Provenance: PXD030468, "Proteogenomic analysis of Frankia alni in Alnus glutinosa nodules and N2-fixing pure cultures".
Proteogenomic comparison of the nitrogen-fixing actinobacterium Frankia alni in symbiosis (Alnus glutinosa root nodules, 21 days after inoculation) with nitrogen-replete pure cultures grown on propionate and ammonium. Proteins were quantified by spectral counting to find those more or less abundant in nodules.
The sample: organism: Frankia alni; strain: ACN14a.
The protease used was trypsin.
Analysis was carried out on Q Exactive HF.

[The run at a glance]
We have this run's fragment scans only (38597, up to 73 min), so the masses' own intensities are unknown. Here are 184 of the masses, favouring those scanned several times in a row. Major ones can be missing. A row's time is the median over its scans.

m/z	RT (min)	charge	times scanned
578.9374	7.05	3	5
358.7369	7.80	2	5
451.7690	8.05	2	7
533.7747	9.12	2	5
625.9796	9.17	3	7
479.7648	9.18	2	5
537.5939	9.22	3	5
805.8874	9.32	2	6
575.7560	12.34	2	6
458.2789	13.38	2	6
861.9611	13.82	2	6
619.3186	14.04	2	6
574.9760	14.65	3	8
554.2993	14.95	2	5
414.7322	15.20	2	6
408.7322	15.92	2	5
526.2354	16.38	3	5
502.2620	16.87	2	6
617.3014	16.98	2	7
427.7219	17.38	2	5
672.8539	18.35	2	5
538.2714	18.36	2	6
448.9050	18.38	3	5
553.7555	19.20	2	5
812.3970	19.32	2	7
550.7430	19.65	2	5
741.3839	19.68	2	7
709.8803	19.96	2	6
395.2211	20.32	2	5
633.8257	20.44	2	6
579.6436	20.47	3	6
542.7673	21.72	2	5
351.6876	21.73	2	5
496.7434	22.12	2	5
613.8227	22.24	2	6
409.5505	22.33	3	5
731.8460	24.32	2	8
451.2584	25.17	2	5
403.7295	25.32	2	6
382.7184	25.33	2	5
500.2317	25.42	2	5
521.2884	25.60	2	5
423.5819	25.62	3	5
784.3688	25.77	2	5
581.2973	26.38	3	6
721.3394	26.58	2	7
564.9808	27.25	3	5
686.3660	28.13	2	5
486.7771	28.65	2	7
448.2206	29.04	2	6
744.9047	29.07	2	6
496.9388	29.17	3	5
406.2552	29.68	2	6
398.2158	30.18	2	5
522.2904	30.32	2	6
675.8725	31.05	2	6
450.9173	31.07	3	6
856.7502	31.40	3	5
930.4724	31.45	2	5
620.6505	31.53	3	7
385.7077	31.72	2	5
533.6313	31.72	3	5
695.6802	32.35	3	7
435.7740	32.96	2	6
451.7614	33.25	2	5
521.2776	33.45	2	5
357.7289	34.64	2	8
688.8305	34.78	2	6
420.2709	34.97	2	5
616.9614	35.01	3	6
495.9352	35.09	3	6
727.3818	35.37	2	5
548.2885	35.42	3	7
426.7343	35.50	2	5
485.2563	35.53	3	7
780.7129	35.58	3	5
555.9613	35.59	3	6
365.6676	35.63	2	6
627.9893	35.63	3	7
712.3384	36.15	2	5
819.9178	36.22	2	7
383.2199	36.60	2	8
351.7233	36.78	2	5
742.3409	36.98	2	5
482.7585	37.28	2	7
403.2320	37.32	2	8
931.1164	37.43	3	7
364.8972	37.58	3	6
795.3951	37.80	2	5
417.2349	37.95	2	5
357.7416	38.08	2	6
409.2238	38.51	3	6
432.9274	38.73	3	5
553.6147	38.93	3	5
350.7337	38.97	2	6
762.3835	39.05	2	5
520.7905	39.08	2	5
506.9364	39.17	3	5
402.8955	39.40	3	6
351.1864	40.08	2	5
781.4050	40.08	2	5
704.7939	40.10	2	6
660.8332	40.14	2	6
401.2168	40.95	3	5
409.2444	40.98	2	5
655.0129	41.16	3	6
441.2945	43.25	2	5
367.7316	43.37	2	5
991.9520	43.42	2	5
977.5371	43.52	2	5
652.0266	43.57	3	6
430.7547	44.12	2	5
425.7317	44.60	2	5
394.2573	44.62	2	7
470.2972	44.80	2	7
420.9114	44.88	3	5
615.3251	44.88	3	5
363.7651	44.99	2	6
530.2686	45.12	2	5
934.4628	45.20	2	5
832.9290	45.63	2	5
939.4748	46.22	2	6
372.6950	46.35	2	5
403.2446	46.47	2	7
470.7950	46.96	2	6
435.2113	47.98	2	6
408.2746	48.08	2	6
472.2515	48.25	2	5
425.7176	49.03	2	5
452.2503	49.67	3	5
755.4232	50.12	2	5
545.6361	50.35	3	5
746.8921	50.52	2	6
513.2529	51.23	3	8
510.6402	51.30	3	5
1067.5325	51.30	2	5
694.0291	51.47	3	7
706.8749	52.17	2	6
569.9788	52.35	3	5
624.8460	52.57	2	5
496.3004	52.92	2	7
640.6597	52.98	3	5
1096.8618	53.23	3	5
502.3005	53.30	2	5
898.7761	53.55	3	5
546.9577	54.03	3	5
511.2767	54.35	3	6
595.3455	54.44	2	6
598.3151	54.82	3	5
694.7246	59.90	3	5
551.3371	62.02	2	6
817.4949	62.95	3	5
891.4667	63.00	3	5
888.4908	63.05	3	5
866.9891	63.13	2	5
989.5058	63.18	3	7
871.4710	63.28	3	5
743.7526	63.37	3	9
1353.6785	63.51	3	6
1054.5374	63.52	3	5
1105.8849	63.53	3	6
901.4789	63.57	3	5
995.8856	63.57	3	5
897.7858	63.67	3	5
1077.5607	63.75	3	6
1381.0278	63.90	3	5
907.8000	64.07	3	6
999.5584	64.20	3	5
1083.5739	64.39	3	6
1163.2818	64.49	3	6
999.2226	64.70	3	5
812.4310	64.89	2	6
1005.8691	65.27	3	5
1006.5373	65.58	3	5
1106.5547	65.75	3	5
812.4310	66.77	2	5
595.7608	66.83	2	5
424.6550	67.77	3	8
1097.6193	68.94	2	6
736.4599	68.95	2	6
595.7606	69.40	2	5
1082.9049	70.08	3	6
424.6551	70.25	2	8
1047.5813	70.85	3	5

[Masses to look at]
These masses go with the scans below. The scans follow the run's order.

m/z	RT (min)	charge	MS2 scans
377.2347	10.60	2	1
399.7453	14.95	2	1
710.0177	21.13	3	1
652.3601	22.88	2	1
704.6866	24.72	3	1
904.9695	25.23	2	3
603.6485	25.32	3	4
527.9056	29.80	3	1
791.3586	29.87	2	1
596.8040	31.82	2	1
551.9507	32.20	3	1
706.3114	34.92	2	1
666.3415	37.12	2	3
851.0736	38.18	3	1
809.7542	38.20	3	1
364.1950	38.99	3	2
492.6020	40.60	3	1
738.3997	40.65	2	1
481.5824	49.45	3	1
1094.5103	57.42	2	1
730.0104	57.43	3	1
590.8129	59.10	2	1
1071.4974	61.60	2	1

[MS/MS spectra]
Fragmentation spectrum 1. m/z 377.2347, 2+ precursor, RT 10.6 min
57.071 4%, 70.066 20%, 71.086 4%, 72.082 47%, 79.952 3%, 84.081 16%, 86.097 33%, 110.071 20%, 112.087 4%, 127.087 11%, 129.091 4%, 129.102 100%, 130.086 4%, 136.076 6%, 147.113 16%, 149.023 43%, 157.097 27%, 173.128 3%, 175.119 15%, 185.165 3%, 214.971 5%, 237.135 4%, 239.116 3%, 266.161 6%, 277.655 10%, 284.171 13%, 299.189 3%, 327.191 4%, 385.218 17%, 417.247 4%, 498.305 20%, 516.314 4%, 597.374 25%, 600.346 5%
Ion assignments: y1+ = 147.113, y2+ = 284.171, y3+ = 385.218, y4+ = 498.305, y5+ = 597.374, y5++ = 299.189, b2+ = 157.097, y1-NH3+ = 130.086, y2-H2O+ = 266.161, a2+ = 129.102, V immonium = 72.082, K-NH3 immonium = 84.081, L/I immonium = 86.097, H immonium = 110.071
Top hit: GVVLTHK (prob. 0.98)

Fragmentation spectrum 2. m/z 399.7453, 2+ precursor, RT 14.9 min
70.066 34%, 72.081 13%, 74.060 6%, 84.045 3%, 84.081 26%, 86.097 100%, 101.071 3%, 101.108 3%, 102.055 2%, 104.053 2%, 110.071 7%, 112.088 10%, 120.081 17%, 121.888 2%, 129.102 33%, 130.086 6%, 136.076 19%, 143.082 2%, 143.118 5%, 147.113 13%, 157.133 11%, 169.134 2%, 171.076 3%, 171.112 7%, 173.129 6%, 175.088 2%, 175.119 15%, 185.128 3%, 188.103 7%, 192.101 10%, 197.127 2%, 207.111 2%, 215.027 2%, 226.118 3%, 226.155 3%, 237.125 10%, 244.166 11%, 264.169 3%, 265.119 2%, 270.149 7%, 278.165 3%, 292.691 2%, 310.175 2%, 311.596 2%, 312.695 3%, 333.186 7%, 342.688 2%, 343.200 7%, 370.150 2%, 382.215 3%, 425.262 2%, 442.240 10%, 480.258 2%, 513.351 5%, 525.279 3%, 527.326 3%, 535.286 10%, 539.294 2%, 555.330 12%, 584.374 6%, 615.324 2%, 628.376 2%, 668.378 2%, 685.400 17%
Ion assignments: y1+ = 147.113, y2+ = 244.166, y4+ = 513.351, y5+ = 628.376, y6+ = 685.400, y6++ = 343.200, b2+ = 171.112, b4+ = 442.240, b5+ = 555.330, b5++ = 278.165, y1-H2O+ = 129.102, y1-NH3+ = 130.086, y2-H2O+ = 226.155, y6-NH3+ = 668.378, a2+ = 143.118, a5+ = 527.326, P immonium = 70.066, K-NH3 immonium = 84.081, L/I immonium = 86.097, K immonium = 101.108, R-NH3 immonium = 112.088
Top hit: LGDRLPK (prob. 0.98)

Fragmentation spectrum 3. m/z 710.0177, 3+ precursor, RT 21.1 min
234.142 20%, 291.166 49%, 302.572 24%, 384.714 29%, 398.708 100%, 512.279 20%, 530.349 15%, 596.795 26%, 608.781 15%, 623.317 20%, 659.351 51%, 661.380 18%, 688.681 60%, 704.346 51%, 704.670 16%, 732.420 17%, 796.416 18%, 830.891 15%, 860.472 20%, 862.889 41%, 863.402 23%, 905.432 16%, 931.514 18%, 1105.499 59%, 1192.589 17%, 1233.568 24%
Ion assignments: y2+ = 234.142, y3+ = 291.166, y8+ = 863.402, y11+ = 1105.499, y12+ = 1233.568, b5+ = 659.351, b6+ = 796.416, b6++ = 398.708, b8++ = 512.279, b15++ = 862.889, y12-NH3++ = 608.781, p-CH4SO+++ = 688.681, p-NH3+++ = 704.346
Top hit: M[Oxidation]REILHVQGGQC[Carbamidomethyl]GNQIGSK (prob. 0.90)

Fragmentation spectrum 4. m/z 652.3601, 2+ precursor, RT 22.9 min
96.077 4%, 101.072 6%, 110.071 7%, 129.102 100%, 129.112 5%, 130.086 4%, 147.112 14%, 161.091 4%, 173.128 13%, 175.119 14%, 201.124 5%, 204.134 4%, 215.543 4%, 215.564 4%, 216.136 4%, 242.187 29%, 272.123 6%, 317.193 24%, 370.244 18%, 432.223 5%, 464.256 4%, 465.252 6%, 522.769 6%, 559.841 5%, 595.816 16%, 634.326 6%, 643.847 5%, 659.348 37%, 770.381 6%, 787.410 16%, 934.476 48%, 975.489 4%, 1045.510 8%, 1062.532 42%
Ion assignments: y1+ = 175.119, y3+ = 317.193, y4+ = 432.223, y7+ = 659.348, y8+ = 787.410, y9+ = 934.476, y10+ = 1062.532, y11++ = 595.816, b2+ = 242.187, b3+ = 370.244, y8-NH3+ = 770.381, y10-NH3+ = 1045.510, y10-H2O++ = 522.769, p-NH3++ = 643.847, Q immonium = 101.072, R immonium = 129.112
Top hit: LKQFQGAVDAAR (prob. 0.99)

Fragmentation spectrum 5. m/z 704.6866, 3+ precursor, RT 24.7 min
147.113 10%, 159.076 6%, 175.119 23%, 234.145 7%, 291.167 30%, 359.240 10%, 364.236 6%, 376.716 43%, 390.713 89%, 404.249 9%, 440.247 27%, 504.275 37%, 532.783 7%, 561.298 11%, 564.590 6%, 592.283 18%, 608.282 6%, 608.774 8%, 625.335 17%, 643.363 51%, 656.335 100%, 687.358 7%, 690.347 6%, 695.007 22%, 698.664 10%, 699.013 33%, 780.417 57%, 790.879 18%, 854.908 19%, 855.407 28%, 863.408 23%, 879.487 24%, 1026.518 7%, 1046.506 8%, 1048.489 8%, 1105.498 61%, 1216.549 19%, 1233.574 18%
Compared with scan 3, this peptide measures about 15.99 Da lighter. The peaks in common include scan 3's y2+, y3+, y8+, y11+ and y12+. Shifted by that mass, divided by the ion's charge: that scan's b5+ to 643.363, b6+ to 780.417, b6++ to 390.713, b8++ to 504.275, b15++ to 854.908.
Ion assignments: y1+ = 147.113, y2+ = 234.145, y3+ = 291.167, y4+ = 404.249, y8+ = 863.408, y10+ = 1048.489, y11+ = 1105.498, y12+ = 1233.574, b5+ = 643.363, b6+ = 780.417, b6++ = 390.713, b7+ = 879.487, b7++ = 440.247, b8++ = 504.275, b9++ = 532.783, b10++ = 561.298, b11++ = 625.335, b14++ = 790.879, b15++ = 854.908, y12-NH3+ = 1216.549, y12-H2O++ = 608.282, y12-NH3++ = 608.774, p-NH3+++ = 699.013, internal ILH = 364.236, b15++ isotope = 855.407
Top hit: MREILHVQGGQC[Carbamidomethyl]GNQIGSK (prob. 0.99)

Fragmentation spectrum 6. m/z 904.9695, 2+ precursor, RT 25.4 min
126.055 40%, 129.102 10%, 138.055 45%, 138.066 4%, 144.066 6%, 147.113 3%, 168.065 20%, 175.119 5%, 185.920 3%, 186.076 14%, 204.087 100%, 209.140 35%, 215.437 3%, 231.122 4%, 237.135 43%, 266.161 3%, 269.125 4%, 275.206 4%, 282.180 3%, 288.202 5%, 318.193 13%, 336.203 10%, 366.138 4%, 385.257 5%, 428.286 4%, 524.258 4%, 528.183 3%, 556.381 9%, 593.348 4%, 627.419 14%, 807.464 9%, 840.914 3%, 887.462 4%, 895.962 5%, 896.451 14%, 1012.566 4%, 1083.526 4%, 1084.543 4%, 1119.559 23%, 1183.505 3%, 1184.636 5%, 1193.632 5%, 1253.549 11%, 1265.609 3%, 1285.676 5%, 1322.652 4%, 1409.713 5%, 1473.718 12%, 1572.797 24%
Ion assignments: y1+ = 147.113, y2+ = 275.206, y5+ = 556.381, y6+ = 627.419, y10+ = 1012.566, y12+ = 1184.636, y13+ = 1285.676, y15+ = 1473.718, y16+ = 1572.797, b2+ = 237.135, b3+ = 336.203, b5+ = 524.258, b13+ = 1253.549, y1-H2O+ = 129.102, b3-H2O+ = 318.193, a2+ = 209.140, p-H2O++ = 895.962, p-NH3++ = 896.451, internal PAL = 282.180
Top hit: HVVGMTGDGVNDAPALKK (prob. 0.99)

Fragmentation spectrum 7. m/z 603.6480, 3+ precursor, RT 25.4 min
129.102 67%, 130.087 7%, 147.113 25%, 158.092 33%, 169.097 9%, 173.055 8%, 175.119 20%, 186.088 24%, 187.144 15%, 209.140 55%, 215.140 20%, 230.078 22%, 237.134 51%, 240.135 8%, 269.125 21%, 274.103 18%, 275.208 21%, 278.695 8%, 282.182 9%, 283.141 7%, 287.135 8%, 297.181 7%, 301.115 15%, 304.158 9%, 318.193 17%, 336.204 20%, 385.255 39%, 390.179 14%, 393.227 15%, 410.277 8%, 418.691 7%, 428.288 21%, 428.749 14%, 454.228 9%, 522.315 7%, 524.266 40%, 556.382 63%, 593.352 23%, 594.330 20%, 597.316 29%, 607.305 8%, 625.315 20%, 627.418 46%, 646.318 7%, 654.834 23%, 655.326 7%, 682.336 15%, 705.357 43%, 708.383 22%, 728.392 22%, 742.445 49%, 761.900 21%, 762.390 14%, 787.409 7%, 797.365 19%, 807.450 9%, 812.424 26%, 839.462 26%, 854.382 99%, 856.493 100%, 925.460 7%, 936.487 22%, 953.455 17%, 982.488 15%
The same neutral mass as scan 6, in a different charge state and at about the same time. Recurring here: scan 6's b2+, b3+, b5+, y1+, y2+, y5+ and y6+.
Ion assignments: y1+ = 147.113, y2+ = 275.208, y5+ = 556.382, y5++ = 278.695, y6+ = 627.418, y7+ = 742.445, y8+ = 856.493, y8++ = 428.749, b2+ = 237.134, b3+ = 336.204, b4+ = 393.227, b5+ = 524.266, b6+ = 625.315, b7+ = 682.336, b8+ = 797.365, b9+ = 854.382, b10+ = 953.455, y1-H2O+ = 129.102, y1-NH3+ = 130.087, y8-NH3+ = 839.462, b3-H2O+ = 318.193, b6-H2O+ = 607.305, b6-H2O++ = 304.158, b8-H2O++ = 390.179, b9-H2O++ = 418.691, a2+ = 209.140, a6+ = 597.316, a10+ = 925.460, internal AP = 169.097, internal GD = 173.055, internal ND = 230.078, internal APA = 240.135, internal TGD = 274.103, internal PAL = 282.182, internal NDA = 301.115, internal PALK = 410.277
Top hit: HVVGMTGDGVNDAPALKK (prob. 0.99)

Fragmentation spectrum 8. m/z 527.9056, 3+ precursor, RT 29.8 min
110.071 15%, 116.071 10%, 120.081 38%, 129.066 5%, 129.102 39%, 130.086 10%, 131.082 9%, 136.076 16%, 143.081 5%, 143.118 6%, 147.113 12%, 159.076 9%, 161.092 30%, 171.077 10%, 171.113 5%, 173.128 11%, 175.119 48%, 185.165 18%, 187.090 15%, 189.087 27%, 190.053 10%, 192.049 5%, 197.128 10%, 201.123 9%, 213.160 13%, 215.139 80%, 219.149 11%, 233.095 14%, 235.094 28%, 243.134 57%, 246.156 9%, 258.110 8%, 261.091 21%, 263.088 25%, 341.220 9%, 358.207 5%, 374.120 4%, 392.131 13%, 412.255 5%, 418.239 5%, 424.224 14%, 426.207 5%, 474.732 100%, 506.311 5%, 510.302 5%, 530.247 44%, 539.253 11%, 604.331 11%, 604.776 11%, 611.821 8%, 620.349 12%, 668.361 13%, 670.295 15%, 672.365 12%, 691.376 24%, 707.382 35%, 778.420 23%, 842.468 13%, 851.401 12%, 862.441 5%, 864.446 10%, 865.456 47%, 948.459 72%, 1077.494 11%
Ion assignments: y1+ = 175.119, y3+ = 418.239, y5+ = 604.331, y6+ = 691.376, y7+ = 851.401, y7++ = 426.207, y8+ = 948.459, y8++ = 474.732, y9+ = 1077.494, y9++ = 539.253, y10++ = 604.776, y11++ = 670.295, b2+ = 243.134, y9-H2O++ = 530.247, a2+ = 215.139, internal EM-CO = 233.095, internal MM-CO = 235.094, internal EM = 261.091, internal MM = 263.088, internal EMM-H2O = 374.120, internal EMM = 392.131
Top hit: LEMMEPC[Carbamidomethyl]SSVKDR (prob. 0.99)

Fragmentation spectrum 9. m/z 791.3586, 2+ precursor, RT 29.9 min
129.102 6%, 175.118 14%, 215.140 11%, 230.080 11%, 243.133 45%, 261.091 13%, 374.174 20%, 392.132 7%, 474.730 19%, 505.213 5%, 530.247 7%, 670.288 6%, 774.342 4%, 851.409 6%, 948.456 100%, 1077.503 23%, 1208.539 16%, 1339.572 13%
Same neutral mass as scan 8, in a different charge state and at about the same time. Shared peaks include scan 8's b2+, y1+, y7+, y8+, y8++, y9+ and y11++.
Ion assignments: y1+ = 175.118, y7+ = 851.409, y8+ = 948.456, y8++ = 474.730, y9+ = 1077.503, y10+ = 1208.539, y11+ = 1339.572, y11++ = 670.288, b2+ = 243.133, b3+ = 374.174, b4+ = 505.213, y9-H2O++ = 530.247, a2+ = 215.140, internal EM = 261.091, internal EMM = 392.132
Top hit: LEMMEPC[Carbamidomethyl]SSVKDR (prob. 0.99)

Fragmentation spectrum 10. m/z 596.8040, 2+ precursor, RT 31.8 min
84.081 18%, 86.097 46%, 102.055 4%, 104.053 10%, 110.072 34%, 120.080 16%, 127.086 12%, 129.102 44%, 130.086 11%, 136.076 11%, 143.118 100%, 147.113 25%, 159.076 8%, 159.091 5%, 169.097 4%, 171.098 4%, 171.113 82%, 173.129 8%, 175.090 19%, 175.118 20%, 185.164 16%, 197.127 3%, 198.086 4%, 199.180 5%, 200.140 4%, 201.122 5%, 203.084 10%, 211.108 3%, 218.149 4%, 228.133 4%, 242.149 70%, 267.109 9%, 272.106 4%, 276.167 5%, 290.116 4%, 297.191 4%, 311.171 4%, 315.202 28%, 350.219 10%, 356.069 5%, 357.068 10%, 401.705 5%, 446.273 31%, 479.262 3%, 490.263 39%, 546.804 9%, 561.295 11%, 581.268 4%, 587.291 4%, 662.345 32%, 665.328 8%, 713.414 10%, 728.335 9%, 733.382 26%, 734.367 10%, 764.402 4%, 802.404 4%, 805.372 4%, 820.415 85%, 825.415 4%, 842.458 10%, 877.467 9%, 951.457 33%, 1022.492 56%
Ion assignments: y1+ = 175.118, y2+ = 276.167, y4+ = 446.273, y5+ = 561.295, y6+ = 662.345, y7+ = 733.382, y8+ = 820.415, y9+ = 951.457, y10+ = 1022.492, b2+ = 171.113, b3+ = 242.149, y8-H2O+ = 802.404, y8-H2O++ = 401.705, a2+ = 143.118, internal SA = 159.076, internal AM-CO = 175.090, internal AM = 203.084, internal AMS-H2O = 272.106, internal AMS = 290.116, L/I immonium = 86.097, M immonium = 104.053
Top hit: AVAMSATDGLTR (prob. 0.99)

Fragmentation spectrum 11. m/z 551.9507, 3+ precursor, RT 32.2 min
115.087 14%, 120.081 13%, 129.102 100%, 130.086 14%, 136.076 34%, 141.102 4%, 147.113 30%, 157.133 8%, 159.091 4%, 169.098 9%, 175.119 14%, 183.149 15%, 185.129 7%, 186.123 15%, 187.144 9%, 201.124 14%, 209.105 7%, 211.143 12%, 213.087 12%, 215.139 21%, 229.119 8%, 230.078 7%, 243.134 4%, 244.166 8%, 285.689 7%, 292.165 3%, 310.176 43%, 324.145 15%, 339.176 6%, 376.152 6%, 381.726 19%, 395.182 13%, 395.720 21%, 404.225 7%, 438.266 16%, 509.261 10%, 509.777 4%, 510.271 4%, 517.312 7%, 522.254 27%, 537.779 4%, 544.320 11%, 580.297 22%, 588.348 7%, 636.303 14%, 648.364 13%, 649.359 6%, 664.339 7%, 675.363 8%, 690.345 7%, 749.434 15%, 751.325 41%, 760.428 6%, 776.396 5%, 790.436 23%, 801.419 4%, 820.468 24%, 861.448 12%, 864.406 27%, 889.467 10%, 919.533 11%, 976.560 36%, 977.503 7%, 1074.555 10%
Ion assignments: y1+ = 147.113, y2+ = 310.176, y4+ = 522.254, y5+ = 636.303, y6+ = 751.325, y7+ = 864.406, y8+ = 977.503, y9+ = 1074.555, y9++ = 537.779, b2+ = 186.123, b4+ = 509.261, b5+ = 580.297, b6++ = 339.176, b7+ = 790.436, b7++ = 395.720, b9++ = 509.777, y1-H2O+ = 129.102, y1-NH3+ = 130.086, y2-H2O+ = 292.165, b2-NH3+ = 169.098, internal PN[Deamidated]Y = 376.152, internal WHA = 395.182, Y immonium = 136.076, W immonium = 159.091
Top hit: GKWHAPLIDNPN[Deamidated]YK (prob. 0.99)

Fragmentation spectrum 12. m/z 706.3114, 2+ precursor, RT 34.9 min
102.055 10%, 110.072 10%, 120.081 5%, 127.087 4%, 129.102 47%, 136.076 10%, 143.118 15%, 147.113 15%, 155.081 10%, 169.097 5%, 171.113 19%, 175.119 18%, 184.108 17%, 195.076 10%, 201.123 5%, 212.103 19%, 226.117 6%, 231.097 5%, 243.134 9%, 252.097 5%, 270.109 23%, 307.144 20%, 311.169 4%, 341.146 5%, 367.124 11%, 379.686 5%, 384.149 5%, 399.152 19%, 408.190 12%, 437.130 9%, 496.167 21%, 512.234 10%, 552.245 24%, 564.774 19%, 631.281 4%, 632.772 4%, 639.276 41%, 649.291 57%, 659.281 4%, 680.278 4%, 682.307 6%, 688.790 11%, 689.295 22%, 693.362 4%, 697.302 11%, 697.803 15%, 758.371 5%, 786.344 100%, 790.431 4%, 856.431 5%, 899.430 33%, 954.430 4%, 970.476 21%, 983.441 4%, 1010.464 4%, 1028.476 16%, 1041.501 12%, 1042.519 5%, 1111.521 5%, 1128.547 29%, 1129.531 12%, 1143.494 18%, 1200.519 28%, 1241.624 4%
Ion assignments: nothing assigned
Top hit: not identified

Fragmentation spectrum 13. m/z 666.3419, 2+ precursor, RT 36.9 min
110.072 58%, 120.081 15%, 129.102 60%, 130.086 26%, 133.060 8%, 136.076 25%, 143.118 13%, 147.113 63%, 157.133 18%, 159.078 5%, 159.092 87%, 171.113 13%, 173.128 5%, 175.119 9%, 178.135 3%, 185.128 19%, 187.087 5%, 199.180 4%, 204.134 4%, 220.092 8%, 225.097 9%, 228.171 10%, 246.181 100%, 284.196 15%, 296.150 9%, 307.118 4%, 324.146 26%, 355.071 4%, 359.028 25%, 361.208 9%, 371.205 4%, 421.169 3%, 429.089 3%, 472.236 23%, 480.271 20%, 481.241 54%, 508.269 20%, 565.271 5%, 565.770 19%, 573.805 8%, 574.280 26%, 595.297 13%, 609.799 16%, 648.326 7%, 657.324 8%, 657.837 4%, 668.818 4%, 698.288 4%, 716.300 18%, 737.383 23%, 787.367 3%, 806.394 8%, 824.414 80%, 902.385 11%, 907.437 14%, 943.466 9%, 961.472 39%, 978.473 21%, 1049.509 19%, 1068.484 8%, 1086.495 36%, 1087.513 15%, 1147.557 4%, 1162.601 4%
Ion assignments: y1+ = 147.113, y2+ = 246.181, y3+ = 361.208, y7+ = 737.383, y9+ = 961.472, y9++ = 481.241, y10+ = 1147.557, y10++ = 574.280, y11++ = 609.799, b2+ = 185.128, b3+ = 371.205, b4+ = 508.269, b5+ = 595.297, b10+ = 1086.495, y1-H2O+ = 129.102, y1-NH3+ = 130.086, y2-H2O+ = 228.171, y9-H2O+ = 943.466, y9-H2O++ = 472.236, y10-H2O++ = 565.271, y10-NH3++ = 565.770, b6-H2O+ = 648.326, b8-H2O+ = 806.394, b10-H2O+ = 1068.484, a2+ = 157.133, a4+ = 480.271, internal SA = 159.078, internal HS = 225.097, internal WH-CO = 296.150, internal WH = 324.146, internal GTFD = 421.169, H immonium = 110.072, F immonium = 120.081, W immonium = 159.092
Top hit: LAWHSAGTFDVK (prob. 0.99)
Probably mixed in: GILAADESTGTIGK (2+, m/z 666.85): b2+ = 171.113, y2+ = 204.134, b3+ = 284.196, y9+ = 907.437, y10+ = 978.473, y11+ = 1049.509, y12+ = 1162.601

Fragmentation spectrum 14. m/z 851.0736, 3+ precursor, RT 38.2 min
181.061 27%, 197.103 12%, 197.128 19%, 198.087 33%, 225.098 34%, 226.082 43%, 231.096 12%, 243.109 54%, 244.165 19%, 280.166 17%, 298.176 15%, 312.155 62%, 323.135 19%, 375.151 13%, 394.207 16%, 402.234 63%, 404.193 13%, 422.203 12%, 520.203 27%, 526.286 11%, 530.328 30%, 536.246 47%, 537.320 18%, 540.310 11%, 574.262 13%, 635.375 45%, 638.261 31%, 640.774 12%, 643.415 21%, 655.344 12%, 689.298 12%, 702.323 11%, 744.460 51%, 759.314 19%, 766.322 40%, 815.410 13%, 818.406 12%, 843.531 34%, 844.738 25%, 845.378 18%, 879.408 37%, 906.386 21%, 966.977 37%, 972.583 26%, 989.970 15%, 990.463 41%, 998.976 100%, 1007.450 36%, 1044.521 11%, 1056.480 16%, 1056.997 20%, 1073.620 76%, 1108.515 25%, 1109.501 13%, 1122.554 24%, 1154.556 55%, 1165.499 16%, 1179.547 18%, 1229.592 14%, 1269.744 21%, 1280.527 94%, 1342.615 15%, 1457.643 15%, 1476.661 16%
Ion assignments: nothing assigned
Top hit: no reliable match

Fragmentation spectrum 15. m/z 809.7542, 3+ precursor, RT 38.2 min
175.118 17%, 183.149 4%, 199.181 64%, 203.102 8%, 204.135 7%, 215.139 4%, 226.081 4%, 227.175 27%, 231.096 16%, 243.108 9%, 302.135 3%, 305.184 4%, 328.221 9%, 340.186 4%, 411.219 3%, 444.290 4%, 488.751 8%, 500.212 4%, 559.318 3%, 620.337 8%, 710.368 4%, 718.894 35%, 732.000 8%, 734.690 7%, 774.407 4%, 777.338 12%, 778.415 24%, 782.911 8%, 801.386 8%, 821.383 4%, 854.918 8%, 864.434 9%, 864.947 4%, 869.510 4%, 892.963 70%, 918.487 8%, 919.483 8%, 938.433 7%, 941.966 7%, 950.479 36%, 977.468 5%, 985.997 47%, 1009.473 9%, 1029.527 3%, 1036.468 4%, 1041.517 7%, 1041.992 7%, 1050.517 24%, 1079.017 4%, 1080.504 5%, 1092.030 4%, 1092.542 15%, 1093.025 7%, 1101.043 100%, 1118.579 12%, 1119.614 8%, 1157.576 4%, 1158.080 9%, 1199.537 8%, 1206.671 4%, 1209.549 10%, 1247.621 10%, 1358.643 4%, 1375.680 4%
Ion assignments: y1+ = 175.118, y5++ = 340.186, y8++ = 488.751, y12++ = 718.894, y13++ = 782.911, y15++ = 892.963, y16++ = 950.479, y17++ = 985.997, y18++ = 1050.517, y19++ = 1101.043, y20++ = 1157.576, b2+ = 227.175, b3+ = 328.221, y12-NH3++ = 710.368, y13-NH3++ = 774.407, y16-NH3++ = 941.966, y17-NH3++ = 977.468, y18-H2O++ = 1041.517, y18-NH3++ = 1041.992, y19-H2O++ = 1092.030, y19-NH3++ = 1092.542, a2+ = 199.181, internal TE-CO = 203.102, internal IT = 215.139, internal TE = 231.096, internal TEA = 302.135, y20++ isotope = 1158.080
Top hit: LITEADGYQPHLIAPEQGYRR (prob. 0.99)

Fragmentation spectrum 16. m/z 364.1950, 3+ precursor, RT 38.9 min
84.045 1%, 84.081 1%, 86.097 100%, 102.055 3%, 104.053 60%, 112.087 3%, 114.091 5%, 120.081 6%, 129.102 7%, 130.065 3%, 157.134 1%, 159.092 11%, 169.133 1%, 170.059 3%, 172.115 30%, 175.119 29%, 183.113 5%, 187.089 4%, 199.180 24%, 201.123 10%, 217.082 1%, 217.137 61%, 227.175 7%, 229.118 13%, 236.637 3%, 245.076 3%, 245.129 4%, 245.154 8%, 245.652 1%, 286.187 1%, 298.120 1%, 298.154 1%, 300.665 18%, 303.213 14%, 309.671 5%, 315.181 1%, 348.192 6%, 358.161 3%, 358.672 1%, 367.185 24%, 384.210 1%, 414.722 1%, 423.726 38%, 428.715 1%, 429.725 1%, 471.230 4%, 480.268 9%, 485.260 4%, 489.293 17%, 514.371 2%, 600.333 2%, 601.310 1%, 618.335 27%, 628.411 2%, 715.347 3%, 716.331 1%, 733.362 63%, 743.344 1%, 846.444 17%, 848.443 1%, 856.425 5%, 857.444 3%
Ion assignments: y1+ = 175.119, y2+ = 303.213, y3+ = 489.293, y4+ = 618.335, y4++ = 309.671, y5+ = 733.362, y5++ = 367.185, y6+ = 846.444, y6++ = 423.726, y7++ = 480.268, b2+ = 245.129, y2-NH3+ = 286.187, y3-NH3++ = 236.637, y4-NH3+ = 601.310, y4-H2O++ = 300.665, y5-H2O+ = 715.347, y5-NH3+ = 716.331, y5-NH3++ = 358.672, y6-H2O++ = 414.722, a2+ = 217.137, internal IL-CO = 199.180, internal LD-CO = 201.123, internal DE-CO = 217.082, internal IL = 227.175, internal LD = 229.118, internal DE = 245.076, internal WK = 315.181, internal LDE = 358.161, E-H2O immonium = 84.045, K-NH3 immonium = 84.081, L/I immonium = 86.097, E immonium = 102.055, M immonium = 104.053, R-NH3 immonium = 112.087, W immonium = 159.092
Top hit: MILDEWKR (prob. 0.99)

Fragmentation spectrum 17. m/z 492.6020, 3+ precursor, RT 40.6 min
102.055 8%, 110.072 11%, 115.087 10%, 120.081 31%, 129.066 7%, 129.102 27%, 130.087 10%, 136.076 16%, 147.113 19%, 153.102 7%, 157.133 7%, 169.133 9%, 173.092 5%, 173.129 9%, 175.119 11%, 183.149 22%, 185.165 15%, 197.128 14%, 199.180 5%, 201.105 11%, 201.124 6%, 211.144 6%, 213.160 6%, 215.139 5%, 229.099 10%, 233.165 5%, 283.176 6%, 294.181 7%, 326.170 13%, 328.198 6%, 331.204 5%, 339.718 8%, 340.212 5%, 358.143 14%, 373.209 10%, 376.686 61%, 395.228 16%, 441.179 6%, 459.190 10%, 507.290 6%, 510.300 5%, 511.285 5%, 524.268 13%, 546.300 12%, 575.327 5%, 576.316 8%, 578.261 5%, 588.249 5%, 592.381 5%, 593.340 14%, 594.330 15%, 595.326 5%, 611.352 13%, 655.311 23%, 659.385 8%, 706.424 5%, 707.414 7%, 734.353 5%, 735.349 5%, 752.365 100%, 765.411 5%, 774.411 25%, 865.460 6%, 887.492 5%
Ion assignments: y1+ = 147.113, y2+ = 294.181, y4+ = 524.268, y5+ = 655.311, y6+ = 752.365, y6++ = 376.686, b3+ = 328.198, b6+ = 611.352, y1-H2O+ = 129.102, y1-NH3+ = 130.087, y6-H2O+ = 734.353, b2-H2O++ = 120.081, b5-NH3+ = 507.290, b6-H2O+ = 593.340, b6-NH3+ = 594.330, b7-H2O+ = 706.424, b7-NH3+ = 707.414, internal PV-CO = 169.133, internal SL-CO = 173.129, internal LP-CO = 183.149, internal PV = 197.128, internal PM-CO = 201.105, internal SL = 201.124, internal LP = 211.144, internal PM = 229.099, internal PME[Methyl]S = 459.190
Top hit: QKAPVSLPME[Methyl]SFK (prob. 0.50); or anything else (prob. 0.50)

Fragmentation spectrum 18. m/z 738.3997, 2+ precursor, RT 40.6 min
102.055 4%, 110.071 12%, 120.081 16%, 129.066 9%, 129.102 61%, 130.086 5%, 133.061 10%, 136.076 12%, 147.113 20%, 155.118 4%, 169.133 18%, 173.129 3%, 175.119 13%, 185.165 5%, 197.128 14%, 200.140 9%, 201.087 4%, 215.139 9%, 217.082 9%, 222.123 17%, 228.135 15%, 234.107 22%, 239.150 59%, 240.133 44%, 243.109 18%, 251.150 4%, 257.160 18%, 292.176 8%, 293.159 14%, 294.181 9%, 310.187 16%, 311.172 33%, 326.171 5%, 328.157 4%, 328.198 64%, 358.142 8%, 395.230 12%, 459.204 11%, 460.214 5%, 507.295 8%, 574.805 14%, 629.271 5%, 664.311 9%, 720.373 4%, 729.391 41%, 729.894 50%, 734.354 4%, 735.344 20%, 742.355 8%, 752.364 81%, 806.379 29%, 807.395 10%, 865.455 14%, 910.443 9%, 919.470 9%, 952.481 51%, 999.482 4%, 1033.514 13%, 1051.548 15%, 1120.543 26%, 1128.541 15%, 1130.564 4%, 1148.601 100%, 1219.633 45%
Ion assignments: y1+ = 147.113, y2+ = 294.181, y6+ = 752.364, y7+ = 865.455, y8+ = 952.481, y9+ = 1051.548, y10+ = 1148.601, y10++ = 574.805, y11+ = 1219.633, b2+ = 257.160, b3+ = 328.198, y1-H2O+ = 129.102, y1-NH3+ = 130.086, y6-H2O+ = 734.354, y6-NH3+ = 735.344, b2-H2O+ = 239.150, b2-NH3+ = 240.133, b3-H2O+ = 310.187, b3-NH3+ = 311.172, b5-NH3+ = 507.295, p-H2O++ = 729.391, p-NH3++ = 729.894, internal PV-CO = 169.133, internal PV = 197.128, internal KA = 200.140, F immonium = 120.081
Top hit: QKAPVSLPME[Methyl]SFK (prob. 0.45); or anything else (prob. 0.55)

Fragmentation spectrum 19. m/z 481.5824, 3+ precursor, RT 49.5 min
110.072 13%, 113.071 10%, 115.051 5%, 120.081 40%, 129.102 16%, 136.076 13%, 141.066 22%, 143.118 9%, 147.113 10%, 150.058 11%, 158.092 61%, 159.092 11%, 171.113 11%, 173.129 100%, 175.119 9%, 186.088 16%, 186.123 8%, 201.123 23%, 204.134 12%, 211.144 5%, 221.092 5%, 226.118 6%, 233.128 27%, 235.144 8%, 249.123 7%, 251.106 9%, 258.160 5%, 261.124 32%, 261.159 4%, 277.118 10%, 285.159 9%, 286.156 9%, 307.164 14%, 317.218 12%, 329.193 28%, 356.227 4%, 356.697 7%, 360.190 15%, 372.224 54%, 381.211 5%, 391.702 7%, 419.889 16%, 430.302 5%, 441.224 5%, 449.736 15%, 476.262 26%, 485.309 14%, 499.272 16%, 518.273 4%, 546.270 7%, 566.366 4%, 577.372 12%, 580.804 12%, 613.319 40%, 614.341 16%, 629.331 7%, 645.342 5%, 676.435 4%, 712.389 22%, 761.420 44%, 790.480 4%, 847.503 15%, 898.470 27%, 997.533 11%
Ion assignments: y1+ = 175.119, y3+ = 329.193, y4+ = 476.262, y5+ = 613.319, y5++ = 307.164, y6+ = 712.389, y6++ = 356.697, y7+ = 898.470, y7++ = 449.736, y8+ = 997.533, y8++ = 499.272, y9++ = 580.804, y10++ = 629.331, y10+++ = 419.889, b2+ = 186.088, y7-NH3++ = 441.224, a2+ = 158.092, internal PYV = 360.190, internal PYVW = 546.270, internal PYVWV = 645.342, H immonium = 110.072, F immonium = 120.081, Y immonium = 136.076, W immonium = 159.092
Top hit: NAPYVWVHFPGR (prob. 0.99)

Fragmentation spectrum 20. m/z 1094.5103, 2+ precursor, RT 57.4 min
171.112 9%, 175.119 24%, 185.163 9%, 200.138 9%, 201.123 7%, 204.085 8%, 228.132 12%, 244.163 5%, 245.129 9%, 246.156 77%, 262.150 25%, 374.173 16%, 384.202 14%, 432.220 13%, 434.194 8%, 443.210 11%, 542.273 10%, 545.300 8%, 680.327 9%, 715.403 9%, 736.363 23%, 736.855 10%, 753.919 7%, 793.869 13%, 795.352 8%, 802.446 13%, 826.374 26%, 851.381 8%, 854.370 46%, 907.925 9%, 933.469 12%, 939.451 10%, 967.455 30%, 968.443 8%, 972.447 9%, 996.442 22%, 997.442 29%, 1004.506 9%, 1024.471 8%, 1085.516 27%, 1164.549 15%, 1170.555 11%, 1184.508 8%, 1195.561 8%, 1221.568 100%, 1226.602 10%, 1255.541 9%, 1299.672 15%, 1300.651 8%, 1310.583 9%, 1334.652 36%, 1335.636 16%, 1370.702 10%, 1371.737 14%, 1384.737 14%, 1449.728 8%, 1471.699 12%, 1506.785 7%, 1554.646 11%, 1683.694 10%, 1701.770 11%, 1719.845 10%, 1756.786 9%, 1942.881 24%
Ion assignments: y1+ = 175.119, y2+ = 246.156, y4+ = 432.220, y5+ = 545.300, y7+ = 715.403, y8+ = 802.446, y9+ = 933.469, y10+ = 1004.506, y11+ = 1164.549, y12+ = 1221.568, y13+ = 1334.652, y14+ = 1471.699, y14++ = 736.363, y15++ = 793.869, y16+ = 1701.770, y16++ = 851.381, y17++ = 907.925, y18++ = 972.447, b2+ = 245.129, b3+ = 374.173, b7+ = 854.370, b8+ = 967.455, b9+ = 1024.471, b10+ = 1184.508, b11+ = 1255.541, b16+ = 1756.786, b18+ = 1942.881, a7+ = 826.374, a8+ = 939.451, p-H2O++ = 1085.516, internal IG = 171.112
Top hit: IMEIDDHIGC[Carbamidomethyl]AMSGLIADAR (prob. 0.99)

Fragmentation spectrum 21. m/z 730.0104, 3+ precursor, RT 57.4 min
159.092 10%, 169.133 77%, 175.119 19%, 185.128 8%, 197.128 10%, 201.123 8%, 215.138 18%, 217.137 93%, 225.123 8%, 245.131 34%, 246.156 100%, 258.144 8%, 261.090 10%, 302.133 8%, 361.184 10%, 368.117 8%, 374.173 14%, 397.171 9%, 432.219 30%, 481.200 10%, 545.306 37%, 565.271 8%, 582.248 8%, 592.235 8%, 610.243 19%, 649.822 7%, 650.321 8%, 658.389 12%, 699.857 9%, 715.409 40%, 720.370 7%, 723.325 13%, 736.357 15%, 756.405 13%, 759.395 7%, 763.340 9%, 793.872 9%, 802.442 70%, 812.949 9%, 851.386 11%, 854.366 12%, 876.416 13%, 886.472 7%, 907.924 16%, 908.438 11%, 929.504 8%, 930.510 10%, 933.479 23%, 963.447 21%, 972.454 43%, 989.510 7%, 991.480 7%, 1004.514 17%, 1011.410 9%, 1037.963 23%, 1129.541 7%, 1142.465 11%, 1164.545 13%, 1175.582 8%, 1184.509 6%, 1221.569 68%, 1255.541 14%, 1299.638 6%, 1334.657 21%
Same neutral mass as scan 20, in a different charge state and at about the same time. The peaks in common include that scan's y11+, y12+, y13+, y14++, y15++, y16++, y17++ and y18++.
Ion assignments: y1+ = 175.119, y2+ = 246.156, y3+ = 361.184, y4+ = 432.219, y5+ = 545.306, y6+ = 658.389, y7+ = 715.409, y8+ = 802.442, y9+ = 933.479, y10+ = 1004.514, y11+ = 1164.545, y12+ = 1221.569, y13+ = 1334.657, y14++ = 736.357, y15++ = 793.872, y16++ = 851.386, y17++ = 907.924, y18++ = 972.454, y19++ = 1037.963, b2+ = 245.131, b3+ = 374.173, b7+ = 854.366, b10+ = 1184.509, b11+ = 1255.541, y18-H2O++ = 963.447, a2+ = 217.137, internal IA = 185.128, internal SGL = 258.144, internal ME = 261.090, internal DDH = 368.117, internal IDDH = 481.200
Top hit: IMEIDDHIGC[Carbamidomethyl]AMSGLIADAR (prob. 0.99)

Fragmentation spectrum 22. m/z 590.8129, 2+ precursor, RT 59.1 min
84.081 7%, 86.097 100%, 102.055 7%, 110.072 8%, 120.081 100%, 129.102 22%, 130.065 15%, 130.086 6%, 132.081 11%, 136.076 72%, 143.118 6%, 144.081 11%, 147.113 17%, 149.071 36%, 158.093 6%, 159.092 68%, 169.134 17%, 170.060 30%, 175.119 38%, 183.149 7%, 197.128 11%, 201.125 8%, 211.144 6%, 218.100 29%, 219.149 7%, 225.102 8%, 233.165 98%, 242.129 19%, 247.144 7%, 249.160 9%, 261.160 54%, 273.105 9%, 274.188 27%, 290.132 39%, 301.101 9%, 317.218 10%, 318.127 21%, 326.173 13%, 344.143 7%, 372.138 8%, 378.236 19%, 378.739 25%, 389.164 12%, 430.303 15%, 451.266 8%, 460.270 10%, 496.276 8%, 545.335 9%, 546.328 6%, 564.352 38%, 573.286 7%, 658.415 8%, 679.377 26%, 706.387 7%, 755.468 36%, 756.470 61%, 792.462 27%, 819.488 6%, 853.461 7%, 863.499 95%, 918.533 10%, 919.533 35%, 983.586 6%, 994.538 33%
Ion assignments: y1+ = 175.119, y3+ = 451.266, y4+ = 564.352, y5+ = 679.377, y6+ = 792.462, y7+ = 863.499, y8+ = 994.538, b2+ = 318.127, b3+ = 389.164, y1-NH3+ = 158.093, a2+ = 290.132, L/I immonium = 86.097, Y immonium = 136.076, W immonium = 159.092
Top hit: WMAIDLYIR (prob. 0.99)

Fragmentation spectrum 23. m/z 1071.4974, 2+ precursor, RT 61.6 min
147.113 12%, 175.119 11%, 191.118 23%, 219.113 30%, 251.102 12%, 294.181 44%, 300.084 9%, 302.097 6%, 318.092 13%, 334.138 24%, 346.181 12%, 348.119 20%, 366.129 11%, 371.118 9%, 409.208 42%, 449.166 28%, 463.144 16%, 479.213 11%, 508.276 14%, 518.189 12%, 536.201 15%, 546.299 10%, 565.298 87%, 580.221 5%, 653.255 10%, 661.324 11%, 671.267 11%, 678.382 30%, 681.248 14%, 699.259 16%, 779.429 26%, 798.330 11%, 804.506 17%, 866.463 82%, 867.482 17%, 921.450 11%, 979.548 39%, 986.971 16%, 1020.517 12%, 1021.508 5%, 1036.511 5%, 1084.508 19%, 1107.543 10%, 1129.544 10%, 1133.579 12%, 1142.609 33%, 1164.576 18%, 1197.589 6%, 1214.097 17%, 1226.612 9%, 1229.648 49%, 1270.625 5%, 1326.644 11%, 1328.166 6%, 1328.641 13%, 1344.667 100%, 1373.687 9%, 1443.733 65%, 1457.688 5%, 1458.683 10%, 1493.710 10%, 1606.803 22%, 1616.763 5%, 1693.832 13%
Ion assignments: y1+ = 147.113, y2+ = 294.181, y3+ = 409.208, y4+ = 508.276, y5+ = 565.298, y6+ = 678.382, y7+ = 779.429, y8+ = 866.463, y9+ = 979.548, y10+ = 1142.609, y11+ = 1229.648, y12+ = 1344.667, y13+ = 1443.733, y14+ = 1606.803, y15+ = 1693.832, b2+ = 219.113, b3+ = 334.138, b4+ = 449.166, b5+ = 536.201, b6+ = 699.259, b7+ = 798.330, b5-H2O+ = 518.189, b6-H2O+ = 681.248, a2+ = 191.118, a6+ = 671.267, internal SY = 251.102, internal DDS-H2O = 300.084, internal ADD = 302.097, internal DDS = 318.092, internal DSY-H2O = 348.119, internal DSY = 366.129, internal DSYI = 479.213
Top hit: FADDSYVDSYISTIGVDFK (prob. 0.99)

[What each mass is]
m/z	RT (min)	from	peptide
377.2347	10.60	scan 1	GVVLTHK
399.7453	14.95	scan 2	LGDRLPK
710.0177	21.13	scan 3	M[Oxidation]REILHVQGGQC[Carbamidomethyl]GNQIGSK
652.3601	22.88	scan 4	LKQFQGAVDAAR
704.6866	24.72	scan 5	MREILHVQGGQC[Carbamidomethyl]GNQIGSK
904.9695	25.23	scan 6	HVVGMTGDGVNDAPALKK
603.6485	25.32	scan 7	HVVGMTGDGVNDAPALKK
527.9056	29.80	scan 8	LEMMEPC[Carbamidomethyl]SSVKDR
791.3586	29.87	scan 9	LEMMEPC[Carbamidomethyl]SSVKDR
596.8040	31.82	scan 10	AVAMSATDGLTR
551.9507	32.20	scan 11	GKWHAPLIDNPN[Deamidated]YK
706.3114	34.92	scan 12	unknown
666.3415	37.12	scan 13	LAWHSAGTFDVK
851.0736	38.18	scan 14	unknown
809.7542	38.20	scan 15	LITEADGYQPHLIAPEQGYRR
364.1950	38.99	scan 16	MILDEWKR
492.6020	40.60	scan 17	QKAPVSLPME[Methyl]SFK (uncertain)
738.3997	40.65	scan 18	QKAPVSLPME[Methyl]SFK (only a guess)
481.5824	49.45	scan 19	NAPYVWVHFPGR
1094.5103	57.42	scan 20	IMEIDDHIGC[Carbamidomethyl]AMSGLIADAR
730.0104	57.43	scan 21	IMEIDDHIGC[Carbamidomethyl]AMSGLIADAR
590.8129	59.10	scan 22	WMAIDLYIR
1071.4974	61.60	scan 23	FADDSYVDSYISTIGVDFK